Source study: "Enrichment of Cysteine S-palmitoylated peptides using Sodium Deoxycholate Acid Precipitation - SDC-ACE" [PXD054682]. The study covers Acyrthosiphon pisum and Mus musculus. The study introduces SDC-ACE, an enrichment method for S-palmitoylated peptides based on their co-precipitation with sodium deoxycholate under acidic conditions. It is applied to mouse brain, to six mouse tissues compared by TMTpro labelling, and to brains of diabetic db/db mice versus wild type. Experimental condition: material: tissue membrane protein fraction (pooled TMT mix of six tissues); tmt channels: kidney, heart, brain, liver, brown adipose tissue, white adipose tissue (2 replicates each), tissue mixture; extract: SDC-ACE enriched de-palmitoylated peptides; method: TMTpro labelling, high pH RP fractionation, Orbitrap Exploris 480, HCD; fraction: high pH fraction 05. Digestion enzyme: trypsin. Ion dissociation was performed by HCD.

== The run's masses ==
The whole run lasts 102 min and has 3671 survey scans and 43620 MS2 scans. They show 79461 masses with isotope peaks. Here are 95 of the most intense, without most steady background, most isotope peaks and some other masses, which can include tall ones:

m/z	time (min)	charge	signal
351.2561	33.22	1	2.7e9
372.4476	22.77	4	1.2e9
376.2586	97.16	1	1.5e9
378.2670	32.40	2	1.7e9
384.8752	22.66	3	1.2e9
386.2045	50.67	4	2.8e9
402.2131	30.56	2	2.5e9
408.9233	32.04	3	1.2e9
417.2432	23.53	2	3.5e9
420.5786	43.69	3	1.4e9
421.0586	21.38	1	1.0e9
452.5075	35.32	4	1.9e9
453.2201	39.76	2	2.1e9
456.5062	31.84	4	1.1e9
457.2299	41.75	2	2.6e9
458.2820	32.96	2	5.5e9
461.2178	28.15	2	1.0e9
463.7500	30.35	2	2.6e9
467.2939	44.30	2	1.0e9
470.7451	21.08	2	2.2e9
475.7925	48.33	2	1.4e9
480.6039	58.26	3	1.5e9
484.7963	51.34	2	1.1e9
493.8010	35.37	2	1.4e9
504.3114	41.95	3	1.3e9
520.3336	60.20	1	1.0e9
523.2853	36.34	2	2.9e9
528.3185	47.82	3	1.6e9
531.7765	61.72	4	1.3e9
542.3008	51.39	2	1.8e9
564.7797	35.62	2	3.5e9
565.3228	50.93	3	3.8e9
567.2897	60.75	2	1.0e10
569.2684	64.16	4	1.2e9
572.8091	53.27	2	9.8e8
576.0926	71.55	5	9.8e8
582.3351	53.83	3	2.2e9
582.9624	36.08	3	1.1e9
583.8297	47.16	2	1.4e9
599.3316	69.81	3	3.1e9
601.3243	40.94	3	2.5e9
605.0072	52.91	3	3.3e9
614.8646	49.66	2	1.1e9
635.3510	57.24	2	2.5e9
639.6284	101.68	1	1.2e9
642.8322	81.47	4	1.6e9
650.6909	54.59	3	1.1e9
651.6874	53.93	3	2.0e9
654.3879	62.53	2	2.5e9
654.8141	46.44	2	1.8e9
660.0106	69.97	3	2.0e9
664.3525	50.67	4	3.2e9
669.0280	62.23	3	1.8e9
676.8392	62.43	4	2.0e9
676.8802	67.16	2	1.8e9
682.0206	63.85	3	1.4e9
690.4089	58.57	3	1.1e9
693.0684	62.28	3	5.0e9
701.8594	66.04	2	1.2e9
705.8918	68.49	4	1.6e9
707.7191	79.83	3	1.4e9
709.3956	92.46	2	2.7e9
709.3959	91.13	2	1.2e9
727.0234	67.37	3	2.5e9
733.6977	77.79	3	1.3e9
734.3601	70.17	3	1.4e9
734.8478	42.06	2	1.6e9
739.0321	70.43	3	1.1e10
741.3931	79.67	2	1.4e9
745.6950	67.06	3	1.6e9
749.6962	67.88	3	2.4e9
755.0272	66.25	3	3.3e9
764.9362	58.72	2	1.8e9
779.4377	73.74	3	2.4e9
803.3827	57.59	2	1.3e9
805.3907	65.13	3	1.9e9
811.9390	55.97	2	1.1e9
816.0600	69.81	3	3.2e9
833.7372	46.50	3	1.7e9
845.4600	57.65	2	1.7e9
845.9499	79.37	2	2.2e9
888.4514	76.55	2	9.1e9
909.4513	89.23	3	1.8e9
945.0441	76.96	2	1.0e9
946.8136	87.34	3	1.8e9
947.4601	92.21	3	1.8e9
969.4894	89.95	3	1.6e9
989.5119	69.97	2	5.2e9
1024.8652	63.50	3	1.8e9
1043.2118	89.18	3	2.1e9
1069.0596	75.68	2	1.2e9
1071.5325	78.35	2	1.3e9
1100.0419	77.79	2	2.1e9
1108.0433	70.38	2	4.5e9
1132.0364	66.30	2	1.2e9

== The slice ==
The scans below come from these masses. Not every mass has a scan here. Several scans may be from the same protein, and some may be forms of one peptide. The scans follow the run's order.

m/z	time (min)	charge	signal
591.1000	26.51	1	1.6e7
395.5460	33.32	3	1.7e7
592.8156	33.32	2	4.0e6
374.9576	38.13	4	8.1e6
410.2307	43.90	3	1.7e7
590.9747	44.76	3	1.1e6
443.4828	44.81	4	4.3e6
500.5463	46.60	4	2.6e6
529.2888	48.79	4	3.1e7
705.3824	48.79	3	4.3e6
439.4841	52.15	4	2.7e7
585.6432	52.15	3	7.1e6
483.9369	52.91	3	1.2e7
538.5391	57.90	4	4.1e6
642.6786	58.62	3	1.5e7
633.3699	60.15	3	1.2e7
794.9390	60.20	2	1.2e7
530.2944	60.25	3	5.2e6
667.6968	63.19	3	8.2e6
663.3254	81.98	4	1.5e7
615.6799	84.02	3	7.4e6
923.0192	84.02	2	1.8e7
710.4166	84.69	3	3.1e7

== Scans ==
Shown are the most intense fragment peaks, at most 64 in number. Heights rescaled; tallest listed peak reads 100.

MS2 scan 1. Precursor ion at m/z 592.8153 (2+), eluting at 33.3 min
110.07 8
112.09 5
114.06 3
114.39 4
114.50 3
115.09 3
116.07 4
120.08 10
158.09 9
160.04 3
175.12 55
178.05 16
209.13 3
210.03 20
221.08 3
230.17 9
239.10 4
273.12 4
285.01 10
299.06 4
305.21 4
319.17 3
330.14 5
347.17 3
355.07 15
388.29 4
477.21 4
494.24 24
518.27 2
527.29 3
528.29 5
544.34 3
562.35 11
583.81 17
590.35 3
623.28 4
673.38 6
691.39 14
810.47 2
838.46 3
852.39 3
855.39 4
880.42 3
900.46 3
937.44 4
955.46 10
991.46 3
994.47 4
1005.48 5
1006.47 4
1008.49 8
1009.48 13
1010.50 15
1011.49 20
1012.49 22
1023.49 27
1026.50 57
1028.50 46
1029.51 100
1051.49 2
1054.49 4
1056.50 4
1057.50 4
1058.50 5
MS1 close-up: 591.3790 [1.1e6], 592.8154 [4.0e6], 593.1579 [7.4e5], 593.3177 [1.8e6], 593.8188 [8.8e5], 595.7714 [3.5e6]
Explained peaks:
175.12 y(1) +R
347.17 y(3) +GD
494.24 y(4) +F
623.28 y(5) +E
528.29 y(6)++ +K(+304.21)
562.35 b(2) +EK(+304.21)
691.39 b(3) +E
838.46 b(4) +F
158.09 y(1)-NH3
273.12 y(2)-NH3
330.14 y(3)-NH3
477.21 y(4)-NH3
544.34 b(2)-H2O
673.38 b(3)-H2O
810.47 a(4)
583.81 p-H2O++
112.09 imm R-NH3
120.08 imm F
305.21 tag ion
Peptide candidates: {"EK(+304.21)EFGDR": "almost certain, 99%"}
Protein: Peroxiredoxin-like 2A (Prxl2a, Q9CYH2)

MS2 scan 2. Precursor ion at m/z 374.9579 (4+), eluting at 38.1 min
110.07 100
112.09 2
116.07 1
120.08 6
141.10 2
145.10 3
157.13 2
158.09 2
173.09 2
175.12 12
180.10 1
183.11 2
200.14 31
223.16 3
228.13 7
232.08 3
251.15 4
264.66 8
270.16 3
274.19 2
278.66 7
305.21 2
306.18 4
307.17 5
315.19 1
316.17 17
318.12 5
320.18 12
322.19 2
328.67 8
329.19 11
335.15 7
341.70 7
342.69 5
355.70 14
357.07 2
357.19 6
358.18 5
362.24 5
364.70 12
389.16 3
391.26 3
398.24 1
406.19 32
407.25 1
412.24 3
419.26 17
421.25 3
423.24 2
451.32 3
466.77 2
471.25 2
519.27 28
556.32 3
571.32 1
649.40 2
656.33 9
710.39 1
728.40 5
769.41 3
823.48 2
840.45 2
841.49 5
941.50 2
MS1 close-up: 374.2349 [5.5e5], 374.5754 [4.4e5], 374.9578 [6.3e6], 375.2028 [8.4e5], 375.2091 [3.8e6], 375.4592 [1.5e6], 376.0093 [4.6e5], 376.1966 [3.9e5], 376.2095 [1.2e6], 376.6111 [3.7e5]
Explained peaks:
175.12 y(1) +R
335.15 y(2) +C(+57.02)
406.19 y(3) +A
519.27 y(4) +L
656.33 y(5) +H
328.67 y(5)++
769.41 y(6) +L
840.45 y(7) +A
941.50 y(8) +T
471.25 y(8)++
362.24 b(1) +(+304.21)-G
419.26 b(2) +G
556.32 b(3) +H
278.66 b(3)++
329.19 b(4)++ +T
728.40 b(5) +A
364.70 b(5)++
841.49 b(6) +L
421.25 b(6)++
158.09 y(1)-NH3
318.12 y(2)-NH3
389.16 y(3)-NH3
320.18 b(4)-H2O++
710.39 b(5)-H2O
355.70 b(5)-H2O++
823.48 b(6)-H2O
412.24 b(6)-H2O++
391.26 a(2)
145.10 int. TA-CO
173.09 int. TA
223.16 int. LH-CO
232.08 int. AC(+57.02)
251.15 int. LH
322.19 int. ALH
423.24 int. HTAL
110.07 imm H
112.09 imm R-NH3
305.21 tag ion
Peptide candidates: {"(+304.21)-GGHTALHLAC(+57.02)R": "almost certain, 99%"}
Protein: NF-kappa-B inhibitor beta (Nfkbib, Q60778)

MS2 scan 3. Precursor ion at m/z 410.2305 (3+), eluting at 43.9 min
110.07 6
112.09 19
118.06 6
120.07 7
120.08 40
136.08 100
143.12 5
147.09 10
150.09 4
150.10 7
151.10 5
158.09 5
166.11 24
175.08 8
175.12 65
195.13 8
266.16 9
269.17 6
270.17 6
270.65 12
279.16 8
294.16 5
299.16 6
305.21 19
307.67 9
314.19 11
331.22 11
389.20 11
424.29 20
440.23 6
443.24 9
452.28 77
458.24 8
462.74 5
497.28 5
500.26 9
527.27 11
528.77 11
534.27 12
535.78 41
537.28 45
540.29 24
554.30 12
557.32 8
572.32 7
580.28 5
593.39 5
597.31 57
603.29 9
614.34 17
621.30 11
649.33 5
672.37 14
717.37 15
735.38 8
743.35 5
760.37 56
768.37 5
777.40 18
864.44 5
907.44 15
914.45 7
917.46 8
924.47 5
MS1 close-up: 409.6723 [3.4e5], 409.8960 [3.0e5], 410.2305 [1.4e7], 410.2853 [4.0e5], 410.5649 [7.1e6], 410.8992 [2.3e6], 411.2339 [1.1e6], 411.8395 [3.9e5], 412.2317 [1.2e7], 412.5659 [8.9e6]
Explained peaks:
175.12 y(1) +R
331.22 y(2) +R
166.11 y(2)++
557.32 y(4) +PE
279.16 y(4)++
614.34 y(5) +G
307.67 y(5)++
777.40 y(6) +Y
389.20 y(6)++
452.28 b(1) +(+304.21)-F
672.37 b(3) +YG
158.09 y(1)-NH3
314.19 y(2)-NH3
443.24 y(3)-NH3
540.29 y(4)-NH3
270.65 y(4)-NH3++
597.31 y(5)-NH3
299.16 y(5)-NH3++
760.37 y(6)-NH3
424.29 a(1)
440.23 int. GPER
112.09 imm R-NH3
120.08 imm F
136.08 imm Y
305.21 tag ion
Peptide candidates: {"(+304.21)-FYGPERR": "almost certain, 99%"}
Protein: Peroxiredoxin-like 2A (Prxl2a, Q9CYH2)

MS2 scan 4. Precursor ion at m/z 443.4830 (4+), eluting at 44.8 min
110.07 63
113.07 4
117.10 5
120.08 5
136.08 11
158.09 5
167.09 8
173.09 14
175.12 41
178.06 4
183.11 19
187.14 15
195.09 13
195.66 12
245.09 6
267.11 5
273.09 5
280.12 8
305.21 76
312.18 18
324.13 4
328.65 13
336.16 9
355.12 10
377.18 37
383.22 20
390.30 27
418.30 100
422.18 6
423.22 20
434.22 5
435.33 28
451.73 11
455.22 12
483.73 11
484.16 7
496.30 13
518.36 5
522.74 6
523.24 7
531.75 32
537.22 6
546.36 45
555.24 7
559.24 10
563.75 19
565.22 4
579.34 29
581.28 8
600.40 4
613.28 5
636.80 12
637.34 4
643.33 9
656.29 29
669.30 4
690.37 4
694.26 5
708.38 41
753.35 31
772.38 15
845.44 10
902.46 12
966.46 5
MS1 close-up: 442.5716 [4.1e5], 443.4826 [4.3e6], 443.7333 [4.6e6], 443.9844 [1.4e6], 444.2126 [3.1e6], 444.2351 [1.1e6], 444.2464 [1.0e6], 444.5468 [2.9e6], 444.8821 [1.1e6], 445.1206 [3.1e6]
Explained peaks:
175.12 y(1) +R
312.18 y(2) +H
383.22 y(3) +A
496.30 y(4) +L
643.33 y(5) +M(+15.99)
772.38 y(6) +E
455.22 y(7)++ +H
966.46 y(8) +G
483.73 y(8)++
563.75 y(9)++ +C(+57.02)
613.28 y(10)++ +V
418.30 b(1) +(+304.21)-L
546.36 b(2) +Q
158.09 y(1)-NH3
579.34 y(5)-CH4SO
708.38 y(6)-CH4SO
845.44 y(7)-CH4SO
423.22 y(7)-CH4SO++
902.46 y(8)-CH4SO
451.73 y(8)-CH4SO++
531.75 y(9)-CH4SO++
555.24 y(9)-NH3++
581.28 y(10)-CH4SO++
390.30 a(1)
518.36 a(2)
167.09 int. GH-CO
195.09 int. GH
267.11 int. HE
324.13 int. GHE
355.12 int. C(+57.02)GH
484.16 int. C(+57.02)GHE
110.07 imm H
305.21 tag ion
Peptide candidates: {"(+304.21)-LQVC(+57.02)GHEM(+15.99)LAHR": "almost certain, 99%"}
Protein: Influenza virus NS1A-binding protein homolog (Ivns1abp, Q920Q8)

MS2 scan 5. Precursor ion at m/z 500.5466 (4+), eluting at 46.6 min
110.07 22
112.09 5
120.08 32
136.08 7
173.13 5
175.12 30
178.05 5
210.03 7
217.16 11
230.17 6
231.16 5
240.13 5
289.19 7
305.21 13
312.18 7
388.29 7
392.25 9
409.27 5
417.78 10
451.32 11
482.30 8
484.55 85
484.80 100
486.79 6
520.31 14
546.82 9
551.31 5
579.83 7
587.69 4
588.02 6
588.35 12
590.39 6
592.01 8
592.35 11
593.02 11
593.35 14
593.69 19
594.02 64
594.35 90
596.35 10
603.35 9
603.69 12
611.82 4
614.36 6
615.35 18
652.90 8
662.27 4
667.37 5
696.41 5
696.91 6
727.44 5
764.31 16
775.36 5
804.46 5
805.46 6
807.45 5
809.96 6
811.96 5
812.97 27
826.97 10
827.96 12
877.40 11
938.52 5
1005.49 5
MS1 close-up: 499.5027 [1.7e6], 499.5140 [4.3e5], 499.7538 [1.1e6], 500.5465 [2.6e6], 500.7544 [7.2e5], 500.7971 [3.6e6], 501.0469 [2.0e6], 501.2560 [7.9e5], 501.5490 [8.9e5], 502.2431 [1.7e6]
Explained peaks:
175.12 y(1) +R
417.78 y(5)++
482.30 y(6)++ +E
546.82 y(7)++ +E
596.35 y(8)++ +V
652.90 y(9)++ +L
696.41 y(10)++ +S
231.16 b(1)++ +(+304.21)-R
611.82 b(8)++
590.39 y(2)-NH3
484.55 p-CH4SO++++
112.09 imm R-NH3
305.21 tag ion
484.80 p-CH4SO++++ M+1
696.91 y(10)++ M+1
Peptide candidates: {"(+304.21)-RM(+15.99)SLVEEGAVK(+304.21)R": "highly likely, 90%"}
Protein: Glycogen phosphorylase, muscle form (Pygm, Q9WUB3)

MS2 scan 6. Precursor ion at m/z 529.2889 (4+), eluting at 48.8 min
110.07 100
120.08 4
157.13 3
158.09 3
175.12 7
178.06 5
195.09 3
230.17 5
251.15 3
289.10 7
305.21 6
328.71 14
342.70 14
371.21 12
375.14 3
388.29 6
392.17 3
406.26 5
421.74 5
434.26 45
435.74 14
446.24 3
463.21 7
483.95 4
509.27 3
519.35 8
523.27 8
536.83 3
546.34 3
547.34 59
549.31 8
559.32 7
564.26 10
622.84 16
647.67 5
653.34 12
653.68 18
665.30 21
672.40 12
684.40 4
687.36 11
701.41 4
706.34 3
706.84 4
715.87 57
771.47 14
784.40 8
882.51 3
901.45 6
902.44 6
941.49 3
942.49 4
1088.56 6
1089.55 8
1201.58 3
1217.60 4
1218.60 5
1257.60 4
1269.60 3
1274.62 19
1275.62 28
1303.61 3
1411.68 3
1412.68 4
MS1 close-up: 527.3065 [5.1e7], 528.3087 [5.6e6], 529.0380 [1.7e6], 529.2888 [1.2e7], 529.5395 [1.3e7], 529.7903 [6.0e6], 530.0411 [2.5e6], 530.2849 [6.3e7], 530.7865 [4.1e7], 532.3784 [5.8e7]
Explained peaks:
175.12 y(1) +R
392.17 y(3) +C(+57.02)G
463.21 y(4) +A
564.26 y(5) +T
665.30 y(6) +T
549.31 y(7)++ +K(+304.21)
622.84 y(8)++ +F
687.36 y(9)++ +E
715.87 y(10)++ +G
784.40 y(11)++ +H
523.27 y(11)+++
434.26 b(1) +(+304.21)-E
547.34 b(2) +L
684.40 b(3) +H
342.70 b(3)++
371.21 b(4)++ +G
435.74 b(5)++ +E
509.27 b(6)++ +F
483.95 b(7)+++ +K(+304.21)
158.09 y(1)-NH3
375.14 y(3)-NH3
406.26 a(1)
519.35 a(2)
195.09 int. HG
251.15 int. LH
289.10 int. AC(+57.02)G
110.07 imm H
120.08 imm F
305.21 tag ion
Peptide candidates: {"(+304.21)-ELHGEFK(+304.21)TTAC(+57.02)GR": "almost certain, 99%"}
Protein: Neuronal membrane glycoprotein M6-b (Gpm6b, P35803)

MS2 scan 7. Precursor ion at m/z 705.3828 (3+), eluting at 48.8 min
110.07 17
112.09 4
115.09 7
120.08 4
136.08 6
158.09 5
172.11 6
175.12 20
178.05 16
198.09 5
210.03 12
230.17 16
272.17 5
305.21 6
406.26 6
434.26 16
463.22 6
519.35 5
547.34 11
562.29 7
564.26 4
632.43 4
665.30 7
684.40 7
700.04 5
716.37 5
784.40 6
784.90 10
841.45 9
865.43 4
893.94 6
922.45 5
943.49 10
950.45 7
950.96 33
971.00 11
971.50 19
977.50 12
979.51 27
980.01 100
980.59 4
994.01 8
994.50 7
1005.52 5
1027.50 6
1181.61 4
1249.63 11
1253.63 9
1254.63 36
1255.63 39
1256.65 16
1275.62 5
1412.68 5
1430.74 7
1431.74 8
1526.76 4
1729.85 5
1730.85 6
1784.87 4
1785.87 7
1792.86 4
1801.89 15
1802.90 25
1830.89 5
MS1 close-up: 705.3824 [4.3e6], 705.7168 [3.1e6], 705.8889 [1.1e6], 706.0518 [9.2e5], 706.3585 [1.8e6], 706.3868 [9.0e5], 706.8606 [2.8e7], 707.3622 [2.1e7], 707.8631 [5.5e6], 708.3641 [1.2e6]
The same neutral mass as scan 6, at another charge and at about the same time. Shared peaks include scan 6's b(1), b(2), b(3), y(1), y(5), y(6) and y(11)++.
Explained peaks:
175.12 y(1) +R
564.26 y(5)
665.30 y(6) +T
1430.74 y(10)
784.40 y(11)++ +H
434.26 b(1) +(+304.21)-E
547.34 b(2) +L
684.40 b(3) +H
158.09 y(1)-NH3
406.26 a(1)
519.35 a(2)
110.07 imm H
112.09 imm R-NH3
120.08 imm F
305.21 tag ion
784.90 y(11)++ M+1
1431.74 y(10) M+1
Peptide candidates: {"(+304.21)-ELHGEFK(+304.21)TTAC(+57.02)GR": "almost certain, 99%"}
Protein: Neuronal membrane glycoprotein M6-b (Gpm6b, P35803)

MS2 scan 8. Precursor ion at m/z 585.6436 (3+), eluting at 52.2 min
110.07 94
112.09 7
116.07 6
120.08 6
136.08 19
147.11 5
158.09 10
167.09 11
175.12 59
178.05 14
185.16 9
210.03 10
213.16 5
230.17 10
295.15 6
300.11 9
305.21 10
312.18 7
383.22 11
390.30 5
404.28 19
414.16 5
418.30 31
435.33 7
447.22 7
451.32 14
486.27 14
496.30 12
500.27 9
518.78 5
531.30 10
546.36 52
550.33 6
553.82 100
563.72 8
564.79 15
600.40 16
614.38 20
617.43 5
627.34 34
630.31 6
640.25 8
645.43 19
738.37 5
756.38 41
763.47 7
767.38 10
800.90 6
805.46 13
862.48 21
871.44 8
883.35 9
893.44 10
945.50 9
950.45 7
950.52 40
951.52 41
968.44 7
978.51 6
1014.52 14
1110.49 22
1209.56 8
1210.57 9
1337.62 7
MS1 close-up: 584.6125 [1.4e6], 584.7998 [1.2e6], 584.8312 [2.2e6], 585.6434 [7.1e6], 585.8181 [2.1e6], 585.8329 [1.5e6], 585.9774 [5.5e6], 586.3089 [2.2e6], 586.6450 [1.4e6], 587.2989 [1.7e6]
Against scan 4, the neutral mass is about 15.99 Da lighter. Shared peaks include that scan's b(1), b(2), y(1), y(2), y(3) and y(4). Moved by the same mass, divided by the ion's charge: scan 4's y(5) to 627.34, y(6) to 756.38, y(7)++ to 447.22.
Explained peaks:
175.12 y(1) +R
312.18 y(2) +H
383.22 y(3) +A
496.30 y(4) +L
627.34 y(5) +M
756.38 y(6) +E
893.44 y(7) +H
447.22 y(7)++
1110.49 y(9) +C(+57.02)G
1209.56 y(10) +V
1337.62 y(11) +Q
418.30 b(1) +(+304.21)-L
546.36 b(2) +Q
645.43 b(3) +V
805.46 b(4) +C(+57.02)
862.48 b(5) +G
500.27 b(6)++ +H
564.79 b(7)++ +E
630.31 b(8)++ +M
158.09 y(1)-NH3
295.15 y(2)-NH3
738.37 y(6)-H2O
390.30 a(1)
617.43 a(3)
110.07 imm H
112.09 imm R-NH3
305.21 tag ion
1210.57 y(10) M+1
Peptide candidates: {"(+304.21)-LQVC(+57.02)GHEMLAHR": "almost certain, 99%"}
Protein: Influenza virus NS1A-binding protein homolog (Ivns1abp, Q920Q8)

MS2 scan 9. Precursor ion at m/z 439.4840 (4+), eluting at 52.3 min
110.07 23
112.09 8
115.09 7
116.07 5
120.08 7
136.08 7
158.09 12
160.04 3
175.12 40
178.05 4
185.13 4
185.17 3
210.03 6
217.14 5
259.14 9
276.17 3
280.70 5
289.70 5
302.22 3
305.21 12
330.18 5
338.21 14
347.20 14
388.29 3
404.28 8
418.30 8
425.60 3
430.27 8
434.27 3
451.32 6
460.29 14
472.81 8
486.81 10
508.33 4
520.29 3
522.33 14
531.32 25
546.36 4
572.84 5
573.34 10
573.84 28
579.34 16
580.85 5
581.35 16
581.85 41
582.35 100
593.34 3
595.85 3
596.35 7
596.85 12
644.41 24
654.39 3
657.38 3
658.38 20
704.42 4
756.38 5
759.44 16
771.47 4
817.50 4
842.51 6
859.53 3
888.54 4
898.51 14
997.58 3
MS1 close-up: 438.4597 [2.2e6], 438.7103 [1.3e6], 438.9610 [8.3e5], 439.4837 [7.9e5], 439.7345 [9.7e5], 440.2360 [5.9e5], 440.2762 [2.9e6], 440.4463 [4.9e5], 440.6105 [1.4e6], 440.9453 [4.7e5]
The same neutral mass as scan 8, in a different charge state and at about the same time. Recurring here: scan 8's b(1), b(2), y(1) and y(6).
Explained peaks:
175.12 y(1) +R
756.38 y(6)
418.30 b(1) +(+304.21)-L
546.36 b(2) +Q
158.09 y(1)-NH3
110.07 imm H
112.09 imm R-NH3
305.21 tag ion
Peptide candidates: {"(+304.21)-LQVC(+57.02)GHEMLAHR": "highly likely, 90%"}
Protein: Influenza virus NS1A-binding protein homolog (Ivns1abp, Q920Q8)
Likely co-fragmented peptide: (+304.21)-VRDIAIATR (3+, m/z 440.28): y(2) 276.17, y(3) 347.20, y(4) 460.29, y(5) 531.32, y(6) 644.41, y(7) 759.44, b(5) 859.53

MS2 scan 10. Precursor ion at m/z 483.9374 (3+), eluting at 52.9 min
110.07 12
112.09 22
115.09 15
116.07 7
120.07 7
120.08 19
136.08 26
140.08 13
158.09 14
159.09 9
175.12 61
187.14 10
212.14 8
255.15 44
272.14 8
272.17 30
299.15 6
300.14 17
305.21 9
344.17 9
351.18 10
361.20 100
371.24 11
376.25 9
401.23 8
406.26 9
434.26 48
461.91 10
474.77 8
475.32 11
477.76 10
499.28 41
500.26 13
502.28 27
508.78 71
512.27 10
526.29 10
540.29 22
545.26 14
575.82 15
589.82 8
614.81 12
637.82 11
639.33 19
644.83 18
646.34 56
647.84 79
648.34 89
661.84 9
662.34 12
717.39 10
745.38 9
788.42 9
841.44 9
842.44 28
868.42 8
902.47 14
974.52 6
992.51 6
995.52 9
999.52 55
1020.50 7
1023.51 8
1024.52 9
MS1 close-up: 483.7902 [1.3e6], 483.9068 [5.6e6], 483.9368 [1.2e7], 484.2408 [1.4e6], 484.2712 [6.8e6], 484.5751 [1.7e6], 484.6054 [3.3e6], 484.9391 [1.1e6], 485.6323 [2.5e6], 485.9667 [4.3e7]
Explained peaks:
175.12 y(1) +R
272.17 y(2) +P
371.24 y(3) +V
502.28 y(4) +M
508.78 y(8)++
434.26 b(1) +(+304.21)-E
401.23 b(4)++ +PNR
474.77 b(5)++ +F
540.29 b(6)++ +M
589.82 b(7)++ +V
158.09 y(1)-NH3
255.15 y(2)-NH3
788.42 y(6)-NH3
902.47 y(7)-NH3
999.52 y(8)-NH3
500.26 y(8)-NH3++
406.26 a(1)
745.38 int. PNRFMV
112.09 imm R-NH3
120.08 imm F
305.21 tag ion
Peptide candidates: {"(+304.21)-EPNRFMVPR": "almost certain, 99%"}
Protein: Glycogen phosphorylase, muscle form (Pygm, Q9WUB3)

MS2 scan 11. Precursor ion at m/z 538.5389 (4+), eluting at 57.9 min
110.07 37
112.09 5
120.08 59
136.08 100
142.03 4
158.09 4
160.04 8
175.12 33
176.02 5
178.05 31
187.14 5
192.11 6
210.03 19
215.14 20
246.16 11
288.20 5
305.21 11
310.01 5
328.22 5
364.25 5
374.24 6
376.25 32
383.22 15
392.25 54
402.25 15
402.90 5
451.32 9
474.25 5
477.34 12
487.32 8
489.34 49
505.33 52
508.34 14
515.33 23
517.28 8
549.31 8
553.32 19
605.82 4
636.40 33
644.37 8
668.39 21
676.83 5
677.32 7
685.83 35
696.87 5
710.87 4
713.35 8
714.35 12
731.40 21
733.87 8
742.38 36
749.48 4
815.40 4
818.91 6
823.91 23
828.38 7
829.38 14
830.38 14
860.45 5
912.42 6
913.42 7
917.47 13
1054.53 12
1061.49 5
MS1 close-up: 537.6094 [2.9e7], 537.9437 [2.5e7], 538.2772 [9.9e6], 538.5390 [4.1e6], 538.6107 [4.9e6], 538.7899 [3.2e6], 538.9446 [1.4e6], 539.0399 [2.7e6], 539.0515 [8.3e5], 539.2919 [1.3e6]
Explained peaks:
175.12 y(1) +R
288.20 y(2) +L
402.25 y(3) +N
515.33 y(4) +L
644.37 y(5) +E
731.40 y(6) +S
860.45 y(7) +E
917.47 y(8) +G
1054.53 y(9) +H
605.82 y(10)++ +R
685.83 y(11)++ +C(+57.02)
742.38 y(12)++ +L
823.91 y(13)++ +Y
392.25 b(1) +(+304.21)-S
505.33 b(2) +I
668.39 b(3) +Y
549.31 b(6)++ +LC(+57.02)R
710.87 b(9)++ +HGE
474.25 b(9)+++
818.91 b(11)++ +SE
158.09 y(1)-NH3
676.83 y(11)-H2O++
677.32 y(11)-NH3++
733.87 y(12)-NH3++
815.40 y(13)-NH3++
487.32 b(2)-H2O
364.25 a(1)
477.34 a(2)
110.07 imm H
112.09 imm R-NH3
136.08 imm Y
305.21 tag ion
Peptide candidates: {"(+304.21)-SIYLC(+57.02)RHGESELNLR": "almost certain, 99%"}
Protein: 6-phosphofructo-2-kinase/fructose-2,6-bisphosphatase 1 (Pfkfb1, P70266)
Likely co-fragmented peptide: (+304.21)-AIFM(+15.99)DC(+57.02)GIHAR (3+, m/z 537.61): y(2) 246.16, y(3) 383.22, b(2) 489.34, y(5) 553.32, b(3) 636.40, y(6) 713.35, y(7) 828.38

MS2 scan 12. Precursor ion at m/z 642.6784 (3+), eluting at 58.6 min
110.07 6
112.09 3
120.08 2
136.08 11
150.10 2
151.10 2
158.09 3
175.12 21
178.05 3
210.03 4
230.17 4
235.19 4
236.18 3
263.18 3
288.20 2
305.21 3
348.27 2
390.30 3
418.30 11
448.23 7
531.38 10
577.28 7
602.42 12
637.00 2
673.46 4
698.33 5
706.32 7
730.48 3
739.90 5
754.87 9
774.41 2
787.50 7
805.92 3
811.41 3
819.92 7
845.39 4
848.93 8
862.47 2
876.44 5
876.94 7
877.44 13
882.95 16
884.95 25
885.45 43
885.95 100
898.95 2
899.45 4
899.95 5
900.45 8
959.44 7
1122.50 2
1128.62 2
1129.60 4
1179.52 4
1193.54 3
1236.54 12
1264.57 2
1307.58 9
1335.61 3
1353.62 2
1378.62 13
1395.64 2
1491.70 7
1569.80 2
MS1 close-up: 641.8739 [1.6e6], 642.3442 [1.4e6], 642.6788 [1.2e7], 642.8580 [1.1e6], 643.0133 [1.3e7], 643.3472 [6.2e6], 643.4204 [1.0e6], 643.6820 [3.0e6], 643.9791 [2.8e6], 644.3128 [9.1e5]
Explained peaks:
175.12 y(1) +R
288.20 y(2) +L
448.23 y(3) +C(+57.02)
577.28 y(4) +E
706.32 y(5) +E
1395.64 y(12)
698.33 y(12)++
754.87 y(13)++ +I
418.30 b(1) +(+304.21)-L
531.38 b(2) +I
602.42 b(3) +A
673.46 b(4) +A
730.48 b(5) +G
787.50 b(6) +G
739.90 b(11)++
819.92 b(12)++ +C(+57.02)
158.09 y(1)-NH3
845.39 y(6)-NH3
959.44 y(7)-NH3
1122.50 y(8)-NH3
1179.52 y(9)-NH3
1236.54 y(10)-NH3
1307.58 y(11)-NH3
1378.62 y(12)-NH3
1491.70 y(13)-NH3
811.41 b(12)-NH3++
390.30 a(1)
637.00 p-NH3+++
112.09 imm R-NH3
136.08 imm Y
305.21 tag ion
Peptide candidates: {"(+304.21)-LIAAGGYNREEC(+57.02)LR": "almost certain, 99%"}
Protein: Influenza virus NS1A-binding protein homolog (Ivns1abp, Q920Q8)

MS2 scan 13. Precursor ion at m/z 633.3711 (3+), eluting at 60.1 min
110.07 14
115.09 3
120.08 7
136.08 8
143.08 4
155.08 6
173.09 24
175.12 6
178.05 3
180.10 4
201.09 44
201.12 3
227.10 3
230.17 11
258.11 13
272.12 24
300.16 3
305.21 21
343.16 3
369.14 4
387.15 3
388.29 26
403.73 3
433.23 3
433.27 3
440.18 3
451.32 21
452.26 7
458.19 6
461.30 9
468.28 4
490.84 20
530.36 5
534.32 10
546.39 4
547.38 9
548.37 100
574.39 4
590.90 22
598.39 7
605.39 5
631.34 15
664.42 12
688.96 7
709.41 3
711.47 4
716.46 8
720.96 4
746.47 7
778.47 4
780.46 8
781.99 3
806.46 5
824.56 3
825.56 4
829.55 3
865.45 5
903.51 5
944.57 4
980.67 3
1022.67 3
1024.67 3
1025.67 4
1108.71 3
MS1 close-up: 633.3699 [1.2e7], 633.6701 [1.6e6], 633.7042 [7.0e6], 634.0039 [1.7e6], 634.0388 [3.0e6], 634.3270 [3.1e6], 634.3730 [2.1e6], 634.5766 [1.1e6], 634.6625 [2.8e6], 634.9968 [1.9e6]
Explained peaks:
451.32 y(1) +K(+304.21)
548.37 y(2) +P
980.67 y(3) +K(+304.21)
490.84 y(3)++
547.38 y(4)++ +L
590.90 y(5)++ +S
664.42 y(6)++ +M(+15.99)
720.96 y(7)++ +L
778.47 y(8)++ +D
201.09 b(2) +AE
272.12 b(3) +A
343.16 b(4) +A
458.19 b(5) +D
530.36 y(2)-H2O
688.96 y(7)-CH4SO++
746.47 y(8)-CH4SO++
440.18 b(5)-H2O
173.09 a(2)
115.09 int. AA-CO
143.08 int. AA
201.12 int. SL
258.11 int. AAD
300.16 int. ADL
387.15 int. EAAD
546.39 int. LK(+304.21)
780.46 int. M(+15.99)SLK(+304.21)
305.21 tag ion
Peptide candidates: {"AEAADLM(+15.99)SLK(+304.21)PK(+304.21)": "almost certain, 99%"}
Protein: Peroxiredoxin-like 2A (Prxl2a, Q9CYH2)

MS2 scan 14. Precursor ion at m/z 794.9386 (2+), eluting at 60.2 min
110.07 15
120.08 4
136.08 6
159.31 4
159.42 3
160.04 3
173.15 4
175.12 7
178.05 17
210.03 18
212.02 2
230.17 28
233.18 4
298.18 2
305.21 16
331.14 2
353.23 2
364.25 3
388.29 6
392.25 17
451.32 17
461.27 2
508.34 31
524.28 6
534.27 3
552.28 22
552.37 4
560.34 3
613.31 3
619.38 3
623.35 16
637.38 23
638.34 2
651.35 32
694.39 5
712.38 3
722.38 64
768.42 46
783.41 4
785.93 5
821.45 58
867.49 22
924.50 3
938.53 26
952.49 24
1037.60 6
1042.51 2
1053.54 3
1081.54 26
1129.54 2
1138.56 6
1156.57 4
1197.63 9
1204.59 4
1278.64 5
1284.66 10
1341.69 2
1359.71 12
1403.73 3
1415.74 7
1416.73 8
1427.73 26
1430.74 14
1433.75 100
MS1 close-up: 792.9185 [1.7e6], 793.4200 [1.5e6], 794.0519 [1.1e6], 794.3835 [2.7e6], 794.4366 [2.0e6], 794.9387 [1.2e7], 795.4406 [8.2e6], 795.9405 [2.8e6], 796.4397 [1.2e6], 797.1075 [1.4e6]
Explained peaks:
451.32 y(1) +K(+304.21)
508.34 y(2) +G
637.38 y(3) +E
768.42 y(4) +M
867.49 y(5) +V
938.53 y(6) +A
1037.60 y(7) +V
1197.63 y(8) +C(+57.02)
392.25 b(1) +(+304.21)-S
552.28 b(2) +C(+57.02)
651.35 b(3) +V
722.38 b(4) +A
821.45 b(5) +V
952.49 b(6) +M
1081.54 b(7) +E
1138.56 b(8) +G
619.38 y(3)-H2O
534.27 b(2)-H2O
364.25 a(1)
524.28 a(2)
623.35 a(3)
694.39 a(4)
924.50 a(6)
1053.54 a(7)
785.93 p-H2O++
331.14 int. C(+57.02)VA
305.21 tag ion
Peptide candidates: {"(+304.21)-SC(+57.02)VAVMEGK(+304.21)": "almost certain, 99%"}
Protein: Stress-70 protein, mitochondrial (Hspa9, P38647)

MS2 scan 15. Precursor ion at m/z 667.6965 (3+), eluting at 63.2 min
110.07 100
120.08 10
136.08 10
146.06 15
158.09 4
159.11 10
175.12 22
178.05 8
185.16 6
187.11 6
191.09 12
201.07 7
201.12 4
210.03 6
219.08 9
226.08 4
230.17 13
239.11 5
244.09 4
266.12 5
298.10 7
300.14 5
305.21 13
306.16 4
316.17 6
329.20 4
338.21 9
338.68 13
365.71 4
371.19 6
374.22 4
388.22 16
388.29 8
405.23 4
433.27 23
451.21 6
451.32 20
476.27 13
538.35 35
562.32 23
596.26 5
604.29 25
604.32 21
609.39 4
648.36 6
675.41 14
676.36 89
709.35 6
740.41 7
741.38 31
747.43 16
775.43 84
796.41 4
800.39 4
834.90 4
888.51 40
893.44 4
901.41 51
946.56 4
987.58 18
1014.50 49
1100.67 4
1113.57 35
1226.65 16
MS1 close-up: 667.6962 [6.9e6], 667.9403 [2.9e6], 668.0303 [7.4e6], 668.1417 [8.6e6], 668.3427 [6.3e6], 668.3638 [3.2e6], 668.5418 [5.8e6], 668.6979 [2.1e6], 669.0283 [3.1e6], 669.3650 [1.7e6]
Explained peaks:
175.12 y(1) +R
306.16 y(2) +M
405.23 y(3) +V
476.27 y(4) +A
604.32 y(5) +Q
741.38 y(6) +H
371.19 y(6)++
901.41 y(7) +C(+57.02)
451.21 y(7)++
1014.50 y(8) +I
1113.57 y(9) +V
1226.65 y(10) +L
433.27 b(1) +(+304.21)-Q
562.32 b(2) +E
676.36 b(3) +N
775.43 b(4) +V
888.51 b(5) +L
987.58 b(6) +V
1100.67 b(7) +I
158.09 y(1)-NH3
648.36 a(3)
747.43 a(4)
226.08 int. EN-H2O
244.09 int. EN
266.12 int. HQ
298.10 int. C(+57.02)H
110.07 imm H
305.21 tag ion
Peptide candidates: {"(+304.21)-QENVLVIC(+57.02)HQAVMR": "almost certain, 99%"}
Protein: 6-phosphofructo-2-kinase/fructose-2,6-bisphosphatase 1 (Pfkfb1, P70266) (or a close relative)

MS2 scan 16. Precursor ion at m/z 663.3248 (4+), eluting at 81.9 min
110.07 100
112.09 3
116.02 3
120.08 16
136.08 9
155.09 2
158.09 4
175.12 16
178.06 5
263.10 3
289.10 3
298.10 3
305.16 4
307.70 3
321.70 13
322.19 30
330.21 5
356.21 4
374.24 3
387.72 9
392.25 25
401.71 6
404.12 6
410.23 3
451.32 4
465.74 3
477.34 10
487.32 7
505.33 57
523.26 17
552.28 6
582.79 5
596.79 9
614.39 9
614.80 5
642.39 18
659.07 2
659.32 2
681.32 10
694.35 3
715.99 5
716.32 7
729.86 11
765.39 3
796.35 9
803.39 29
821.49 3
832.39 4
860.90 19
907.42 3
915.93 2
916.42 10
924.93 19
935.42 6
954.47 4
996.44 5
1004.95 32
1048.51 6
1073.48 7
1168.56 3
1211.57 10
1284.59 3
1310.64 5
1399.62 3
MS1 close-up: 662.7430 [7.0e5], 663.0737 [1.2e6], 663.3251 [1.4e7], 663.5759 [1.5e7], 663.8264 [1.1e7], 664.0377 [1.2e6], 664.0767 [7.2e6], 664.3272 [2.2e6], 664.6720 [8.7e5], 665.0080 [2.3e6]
Explained peaks:
175.12 y(1) +R
322.19 y(2) +F
552.28 y(4) +TE
681.32 y(5) +E
796.35 y(6) +D
614.80 y(9)++ +YLR
729.86 y(11)++ +MV
803.39 y(12)++ +F
860.90 y(13)++ +D
924.93 y(14)++ +Q
1004.95 y(15)++ +C(+57.02)
1073.48 y(16)++ +H
715.99 y(16)+++
392.25 b(1) +(+304.21)-S
505.33 b(2) +L
642.39 b(3) +H
321.70 b(3)++
401.71 b(4)++ +C(+57.02)
465.74 b(5)++ +Q
523.26 b(6)++ +D
596.79 b(7)++ +F
158.09 y(1)-NH3
305.16 y(2)-NH3
935.42 y(7)-NH3
1048.51 y(8)-NH3
1211.57 y(9)-NH3
1310.64 y(10)-NH3
915.93 y(14)-H2O++
916.42 y(14)-NH3++
996.44 y(15)-NH3++
487.32 b(2)-H2O
477.34 a(2)
614.39 a(3)
659.07 p-NH3++++
263.10 int. DF
289.10 int. C(+57.02)Q
298.10 int. HC(+57.02)
404.12 int. C(+57.02)QD
110.07 imm H
112.09 imm R-NH3
120.08 imm F
136.08 imm Y
659.32 p-NH3++++ M+1
716.32 y(16)+++ M+1
Peptide candidates: {"(+304.21)-SLHC(+57.02)QDFMVYLRDETEFR": "almost certain, 99%"}
Protein: Integrin alpha-8 (Itga8, A2ARA8)

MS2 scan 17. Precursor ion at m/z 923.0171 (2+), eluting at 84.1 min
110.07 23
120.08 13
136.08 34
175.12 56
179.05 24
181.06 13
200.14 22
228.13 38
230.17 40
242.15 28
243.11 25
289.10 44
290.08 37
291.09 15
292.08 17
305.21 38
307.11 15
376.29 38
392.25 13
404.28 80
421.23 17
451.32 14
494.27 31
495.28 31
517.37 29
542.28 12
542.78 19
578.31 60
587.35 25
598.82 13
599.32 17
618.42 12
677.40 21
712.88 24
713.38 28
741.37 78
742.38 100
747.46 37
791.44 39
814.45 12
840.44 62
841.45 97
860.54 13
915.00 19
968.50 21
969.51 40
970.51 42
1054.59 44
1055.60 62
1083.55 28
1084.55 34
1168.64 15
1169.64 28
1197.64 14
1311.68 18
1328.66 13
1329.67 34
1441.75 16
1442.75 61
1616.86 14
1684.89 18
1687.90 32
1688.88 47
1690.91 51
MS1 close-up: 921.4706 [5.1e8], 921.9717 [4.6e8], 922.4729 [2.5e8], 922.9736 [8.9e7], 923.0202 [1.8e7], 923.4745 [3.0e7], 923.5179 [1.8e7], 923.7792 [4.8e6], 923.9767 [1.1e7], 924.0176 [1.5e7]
Explained peaks:
175.12 y(1) +R
587.35 y(5)
1054.59 y(10)
1168.64 y(11) +N
1328.66 y(12) +C(+57.02)
1441.75 y(13) +L
404.28 b(1) +(+304.21)-V
517.37 b(2) +L
677.40 b(3) +C(+57.02)
791.44 b(4) +N
376.29 a(1)
305.21 tag ion
Peptide candidates: {"(+304.21)-VLC(+57.02)NPGLAEVIAER": "highly likely, 90%"}
Protein: Glycogen phosphorylase, muscle form (Pygm, Q9WUB3)

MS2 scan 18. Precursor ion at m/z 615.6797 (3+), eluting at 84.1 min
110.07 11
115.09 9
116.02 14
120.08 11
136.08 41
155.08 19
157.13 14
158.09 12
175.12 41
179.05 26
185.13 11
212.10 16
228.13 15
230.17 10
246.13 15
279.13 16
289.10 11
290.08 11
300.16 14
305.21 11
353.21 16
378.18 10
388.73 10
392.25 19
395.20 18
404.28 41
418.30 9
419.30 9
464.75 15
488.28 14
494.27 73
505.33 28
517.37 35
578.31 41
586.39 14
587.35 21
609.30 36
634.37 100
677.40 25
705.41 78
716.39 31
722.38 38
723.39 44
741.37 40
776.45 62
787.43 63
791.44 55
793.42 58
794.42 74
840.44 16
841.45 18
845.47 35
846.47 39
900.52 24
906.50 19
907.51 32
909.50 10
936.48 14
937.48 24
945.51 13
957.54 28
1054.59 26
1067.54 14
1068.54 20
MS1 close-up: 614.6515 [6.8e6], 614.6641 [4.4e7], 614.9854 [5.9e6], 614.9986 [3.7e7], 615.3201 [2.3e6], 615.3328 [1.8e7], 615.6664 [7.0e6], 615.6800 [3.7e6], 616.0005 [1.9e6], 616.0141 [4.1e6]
The same neutral mass as scan 17, in a different charge state and at about the same time. Recurring here: scan 17's b(1), b(2), b(3), b(4), y(1), y(5) and y(10).
Explained peaks:
175.12 y(1) +R
488.28 y(4) +IAE
587.35 y(5) +V
716.39 y(6) +E
787.43 y(7) +A
900.52 y(8) +L
957.54 y(9) +G
1054.59 y(10) +P
404.28 b(1) +(+304.21)-V
517.37 b(2) +L
677.40 b(3) +C(+57.02)
791.44 b(4) +N
945.51 b(6) +PG
158.09 y(1)-NH3
300.16 int. AEV
305.21 tag ion
Peptide candidates: {"(+304.21)-VLC(+57.02)NPGLAEVIAER": "almost certain, 99%"}
Protein: Glycogen phosphorylase, muscle form (Pygm, Q9WUB3)

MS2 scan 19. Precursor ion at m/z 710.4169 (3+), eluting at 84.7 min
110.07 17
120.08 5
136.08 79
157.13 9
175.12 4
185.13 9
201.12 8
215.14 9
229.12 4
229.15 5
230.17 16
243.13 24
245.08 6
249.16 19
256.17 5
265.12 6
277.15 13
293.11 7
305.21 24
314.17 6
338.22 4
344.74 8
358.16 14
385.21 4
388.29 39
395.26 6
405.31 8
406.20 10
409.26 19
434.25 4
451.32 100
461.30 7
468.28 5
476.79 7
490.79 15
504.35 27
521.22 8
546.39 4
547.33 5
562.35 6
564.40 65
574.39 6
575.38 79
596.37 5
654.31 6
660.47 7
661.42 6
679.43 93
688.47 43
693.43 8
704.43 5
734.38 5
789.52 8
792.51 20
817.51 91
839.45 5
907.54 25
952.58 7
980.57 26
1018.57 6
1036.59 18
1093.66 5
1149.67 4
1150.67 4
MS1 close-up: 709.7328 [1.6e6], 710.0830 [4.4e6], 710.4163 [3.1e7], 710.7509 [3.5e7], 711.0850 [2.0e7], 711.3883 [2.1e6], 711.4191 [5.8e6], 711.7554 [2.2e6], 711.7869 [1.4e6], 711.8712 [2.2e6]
Explained peaks:
451.32 y(1) +K(+304.21)
564.40 y(2) +L
679.43 y(3) +D
792.51 y(4) +I
907.54 y(5) +D
1036.59 y(6) +E
1149.67 y(7) +L
504.35 b(2) +K(+304.21)A
575.38 b(3) +A
688.47 b(4) +L
344.74 b(4)++
817.51 b(5) +E
409.26 b(5)++
980.57 b(6) +Y
490.79 b(6)++
1093.66 b(7) +L
547.33 b(7)++
546.39 y(2)-H2O
661.42 y(3)-H2O
1018.57 y(6)-H2O
405.31 a(1)
660.47 a(4)
789.52 a(5)
952.58 a(6)
157.13 int. AL-CO
185.13 int. AL
201.12 int. DI-CO
215.14 int. LE-CO
229.12 int. DI
243.13 int. LE
245.08 int. ED
249.16 int. YL-CO
256.17 int. AAL
265.12 int. EY-CO
277.15 int. YL
293.11 int. EY
314.17 int. ALE
358.16 int. LED
385.21 int. AALE
406.20 int. LEY
521.22 int. YLED
136.08 imm Y
305.21 tag ion
1150.67 y(7) M+1
Peptide candidates: {"K(+304.21)AALEYLEDIDLK(+304.21)": "highly likely, 90%", "(+304.21)-KAALEYLEDIDLK(+304.21)": "less likely, 5%"}
Positional isomers that this scan does not fully resolve.
Protein: Peroxiredoxin-like 2A (Prxl2a, Q9CYH2)

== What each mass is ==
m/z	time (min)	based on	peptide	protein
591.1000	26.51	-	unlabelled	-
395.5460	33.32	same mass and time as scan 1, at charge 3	EK(+304.21)EFGDR	Prxl2a
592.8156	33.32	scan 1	EK(+304.21)EFGDR	Prxl2a
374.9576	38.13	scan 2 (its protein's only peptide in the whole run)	(+304.21)-GGHTALHLAC(+57.02)R	Nfkbib (rests on one peptide)
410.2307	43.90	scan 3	(+304.21)-FYGPERR	Prxl2a
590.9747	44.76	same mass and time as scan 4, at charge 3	(+304.21)-LQVC(+57.02)GHEM(+15.99)LAHR	Ivns1abp
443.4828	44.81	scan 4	(+304.21)-LQVC(+57.02)GHEM(+15.99)LAHR	Ivns1abp
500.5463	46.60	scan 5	(+304.21)-RM(+15.99)SLVEEGAVK(+304.21)R	Pygm
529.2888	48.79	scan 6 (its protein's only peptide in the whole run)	(+304.21)-ELHGEFK(+304.21)TTAC(+57.02)GR	Gpm6b (rests on one peptide)
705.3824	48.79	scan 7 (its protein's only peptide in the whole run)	(+304.21)-ELHGEFK(+304.21)TTAC(+57.02)GR	Gpm6b (rests on one peptide)
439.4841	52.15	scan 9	(+304.21)-LQVC(+57.02)GHEMLAHR	Ivns1abp
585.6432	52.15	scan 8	(+304.21)-LQVC(+57.02)GHEMLAHR	Ivns1abp
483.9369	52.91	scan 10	(+304.21)-EPNRFMVPR	Pygm
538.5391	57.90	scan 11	(+304.21)-SIYLC(+57.02)RHGESELNLR	Pfkfb1
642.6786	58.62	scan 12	(+304.21)-LIAAGGYNREEC(+57.02)LR	Ivns1abp
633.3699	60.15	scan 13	AEAADLM(+15.99)SLK(+304.21)PK(+304.21)	Prxl2a
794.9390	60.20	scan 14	(+304.21)-SC(+57.02)VAVMEGK(+304.21)	Hspa9
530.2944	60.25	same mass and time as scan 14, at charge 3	(+304.21)-SC(+57.02)VAVMEGK(+304.21)	Hspa9
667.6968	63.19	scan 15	(+304.21)-QENVLVIC(+57.02)HQAVMR	Pfkfb1 (or a close relative)
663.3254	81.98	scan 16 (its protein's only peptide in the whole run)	(+304.21)-SLHC(+57.02)QDFMVYLRDETEFR	Itga8 (rests on one peptide)
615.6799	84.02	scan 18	(+304.21)-VLC(+57.02)NPGLAEVIAER	Pygm
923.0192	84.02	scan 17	(+304.21)-VLC(+57.02)NPGLAEVIAER	Pygm
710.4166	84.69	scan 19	K(+304.21)AALEYLEDIDLK(+304.21) (site uncertain)	Prxl2a

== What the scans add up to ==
- Scans 1, 3, 13 and 19: 4 peptides of Peroxiredoxin-like 2A (Prxl2a, Q9CYH2). These scans cover residues 32-44, 79-90, 129-135 and 189-195 of its 218 residues.
- Scans 4, 8, 9 and 12: 2 peptides of Influenza virus NS1A-binding protein homolog (Ivns1abp, Q920Q8). These scans cover residues 36-47 and 370-383 of its 642 residues.
- Scans 5, 10, 17 and 18: 3 peptides of Glycogen phosphorylase, muscle form (Pygm, Q9WUB3). These scans cover residues 428-439, 494-507 and 594-602 of its 842 residues.
- Scans 11 and 15: 2 peptides of 6-phosphofructo-2-kinase/fructose-2,6-bisphosphatase 1 (Pfkfb1, P70266). These scans cover residues 253-267 and 385-398 of its 471 residues. 1 of the peptides could also come from a close relative.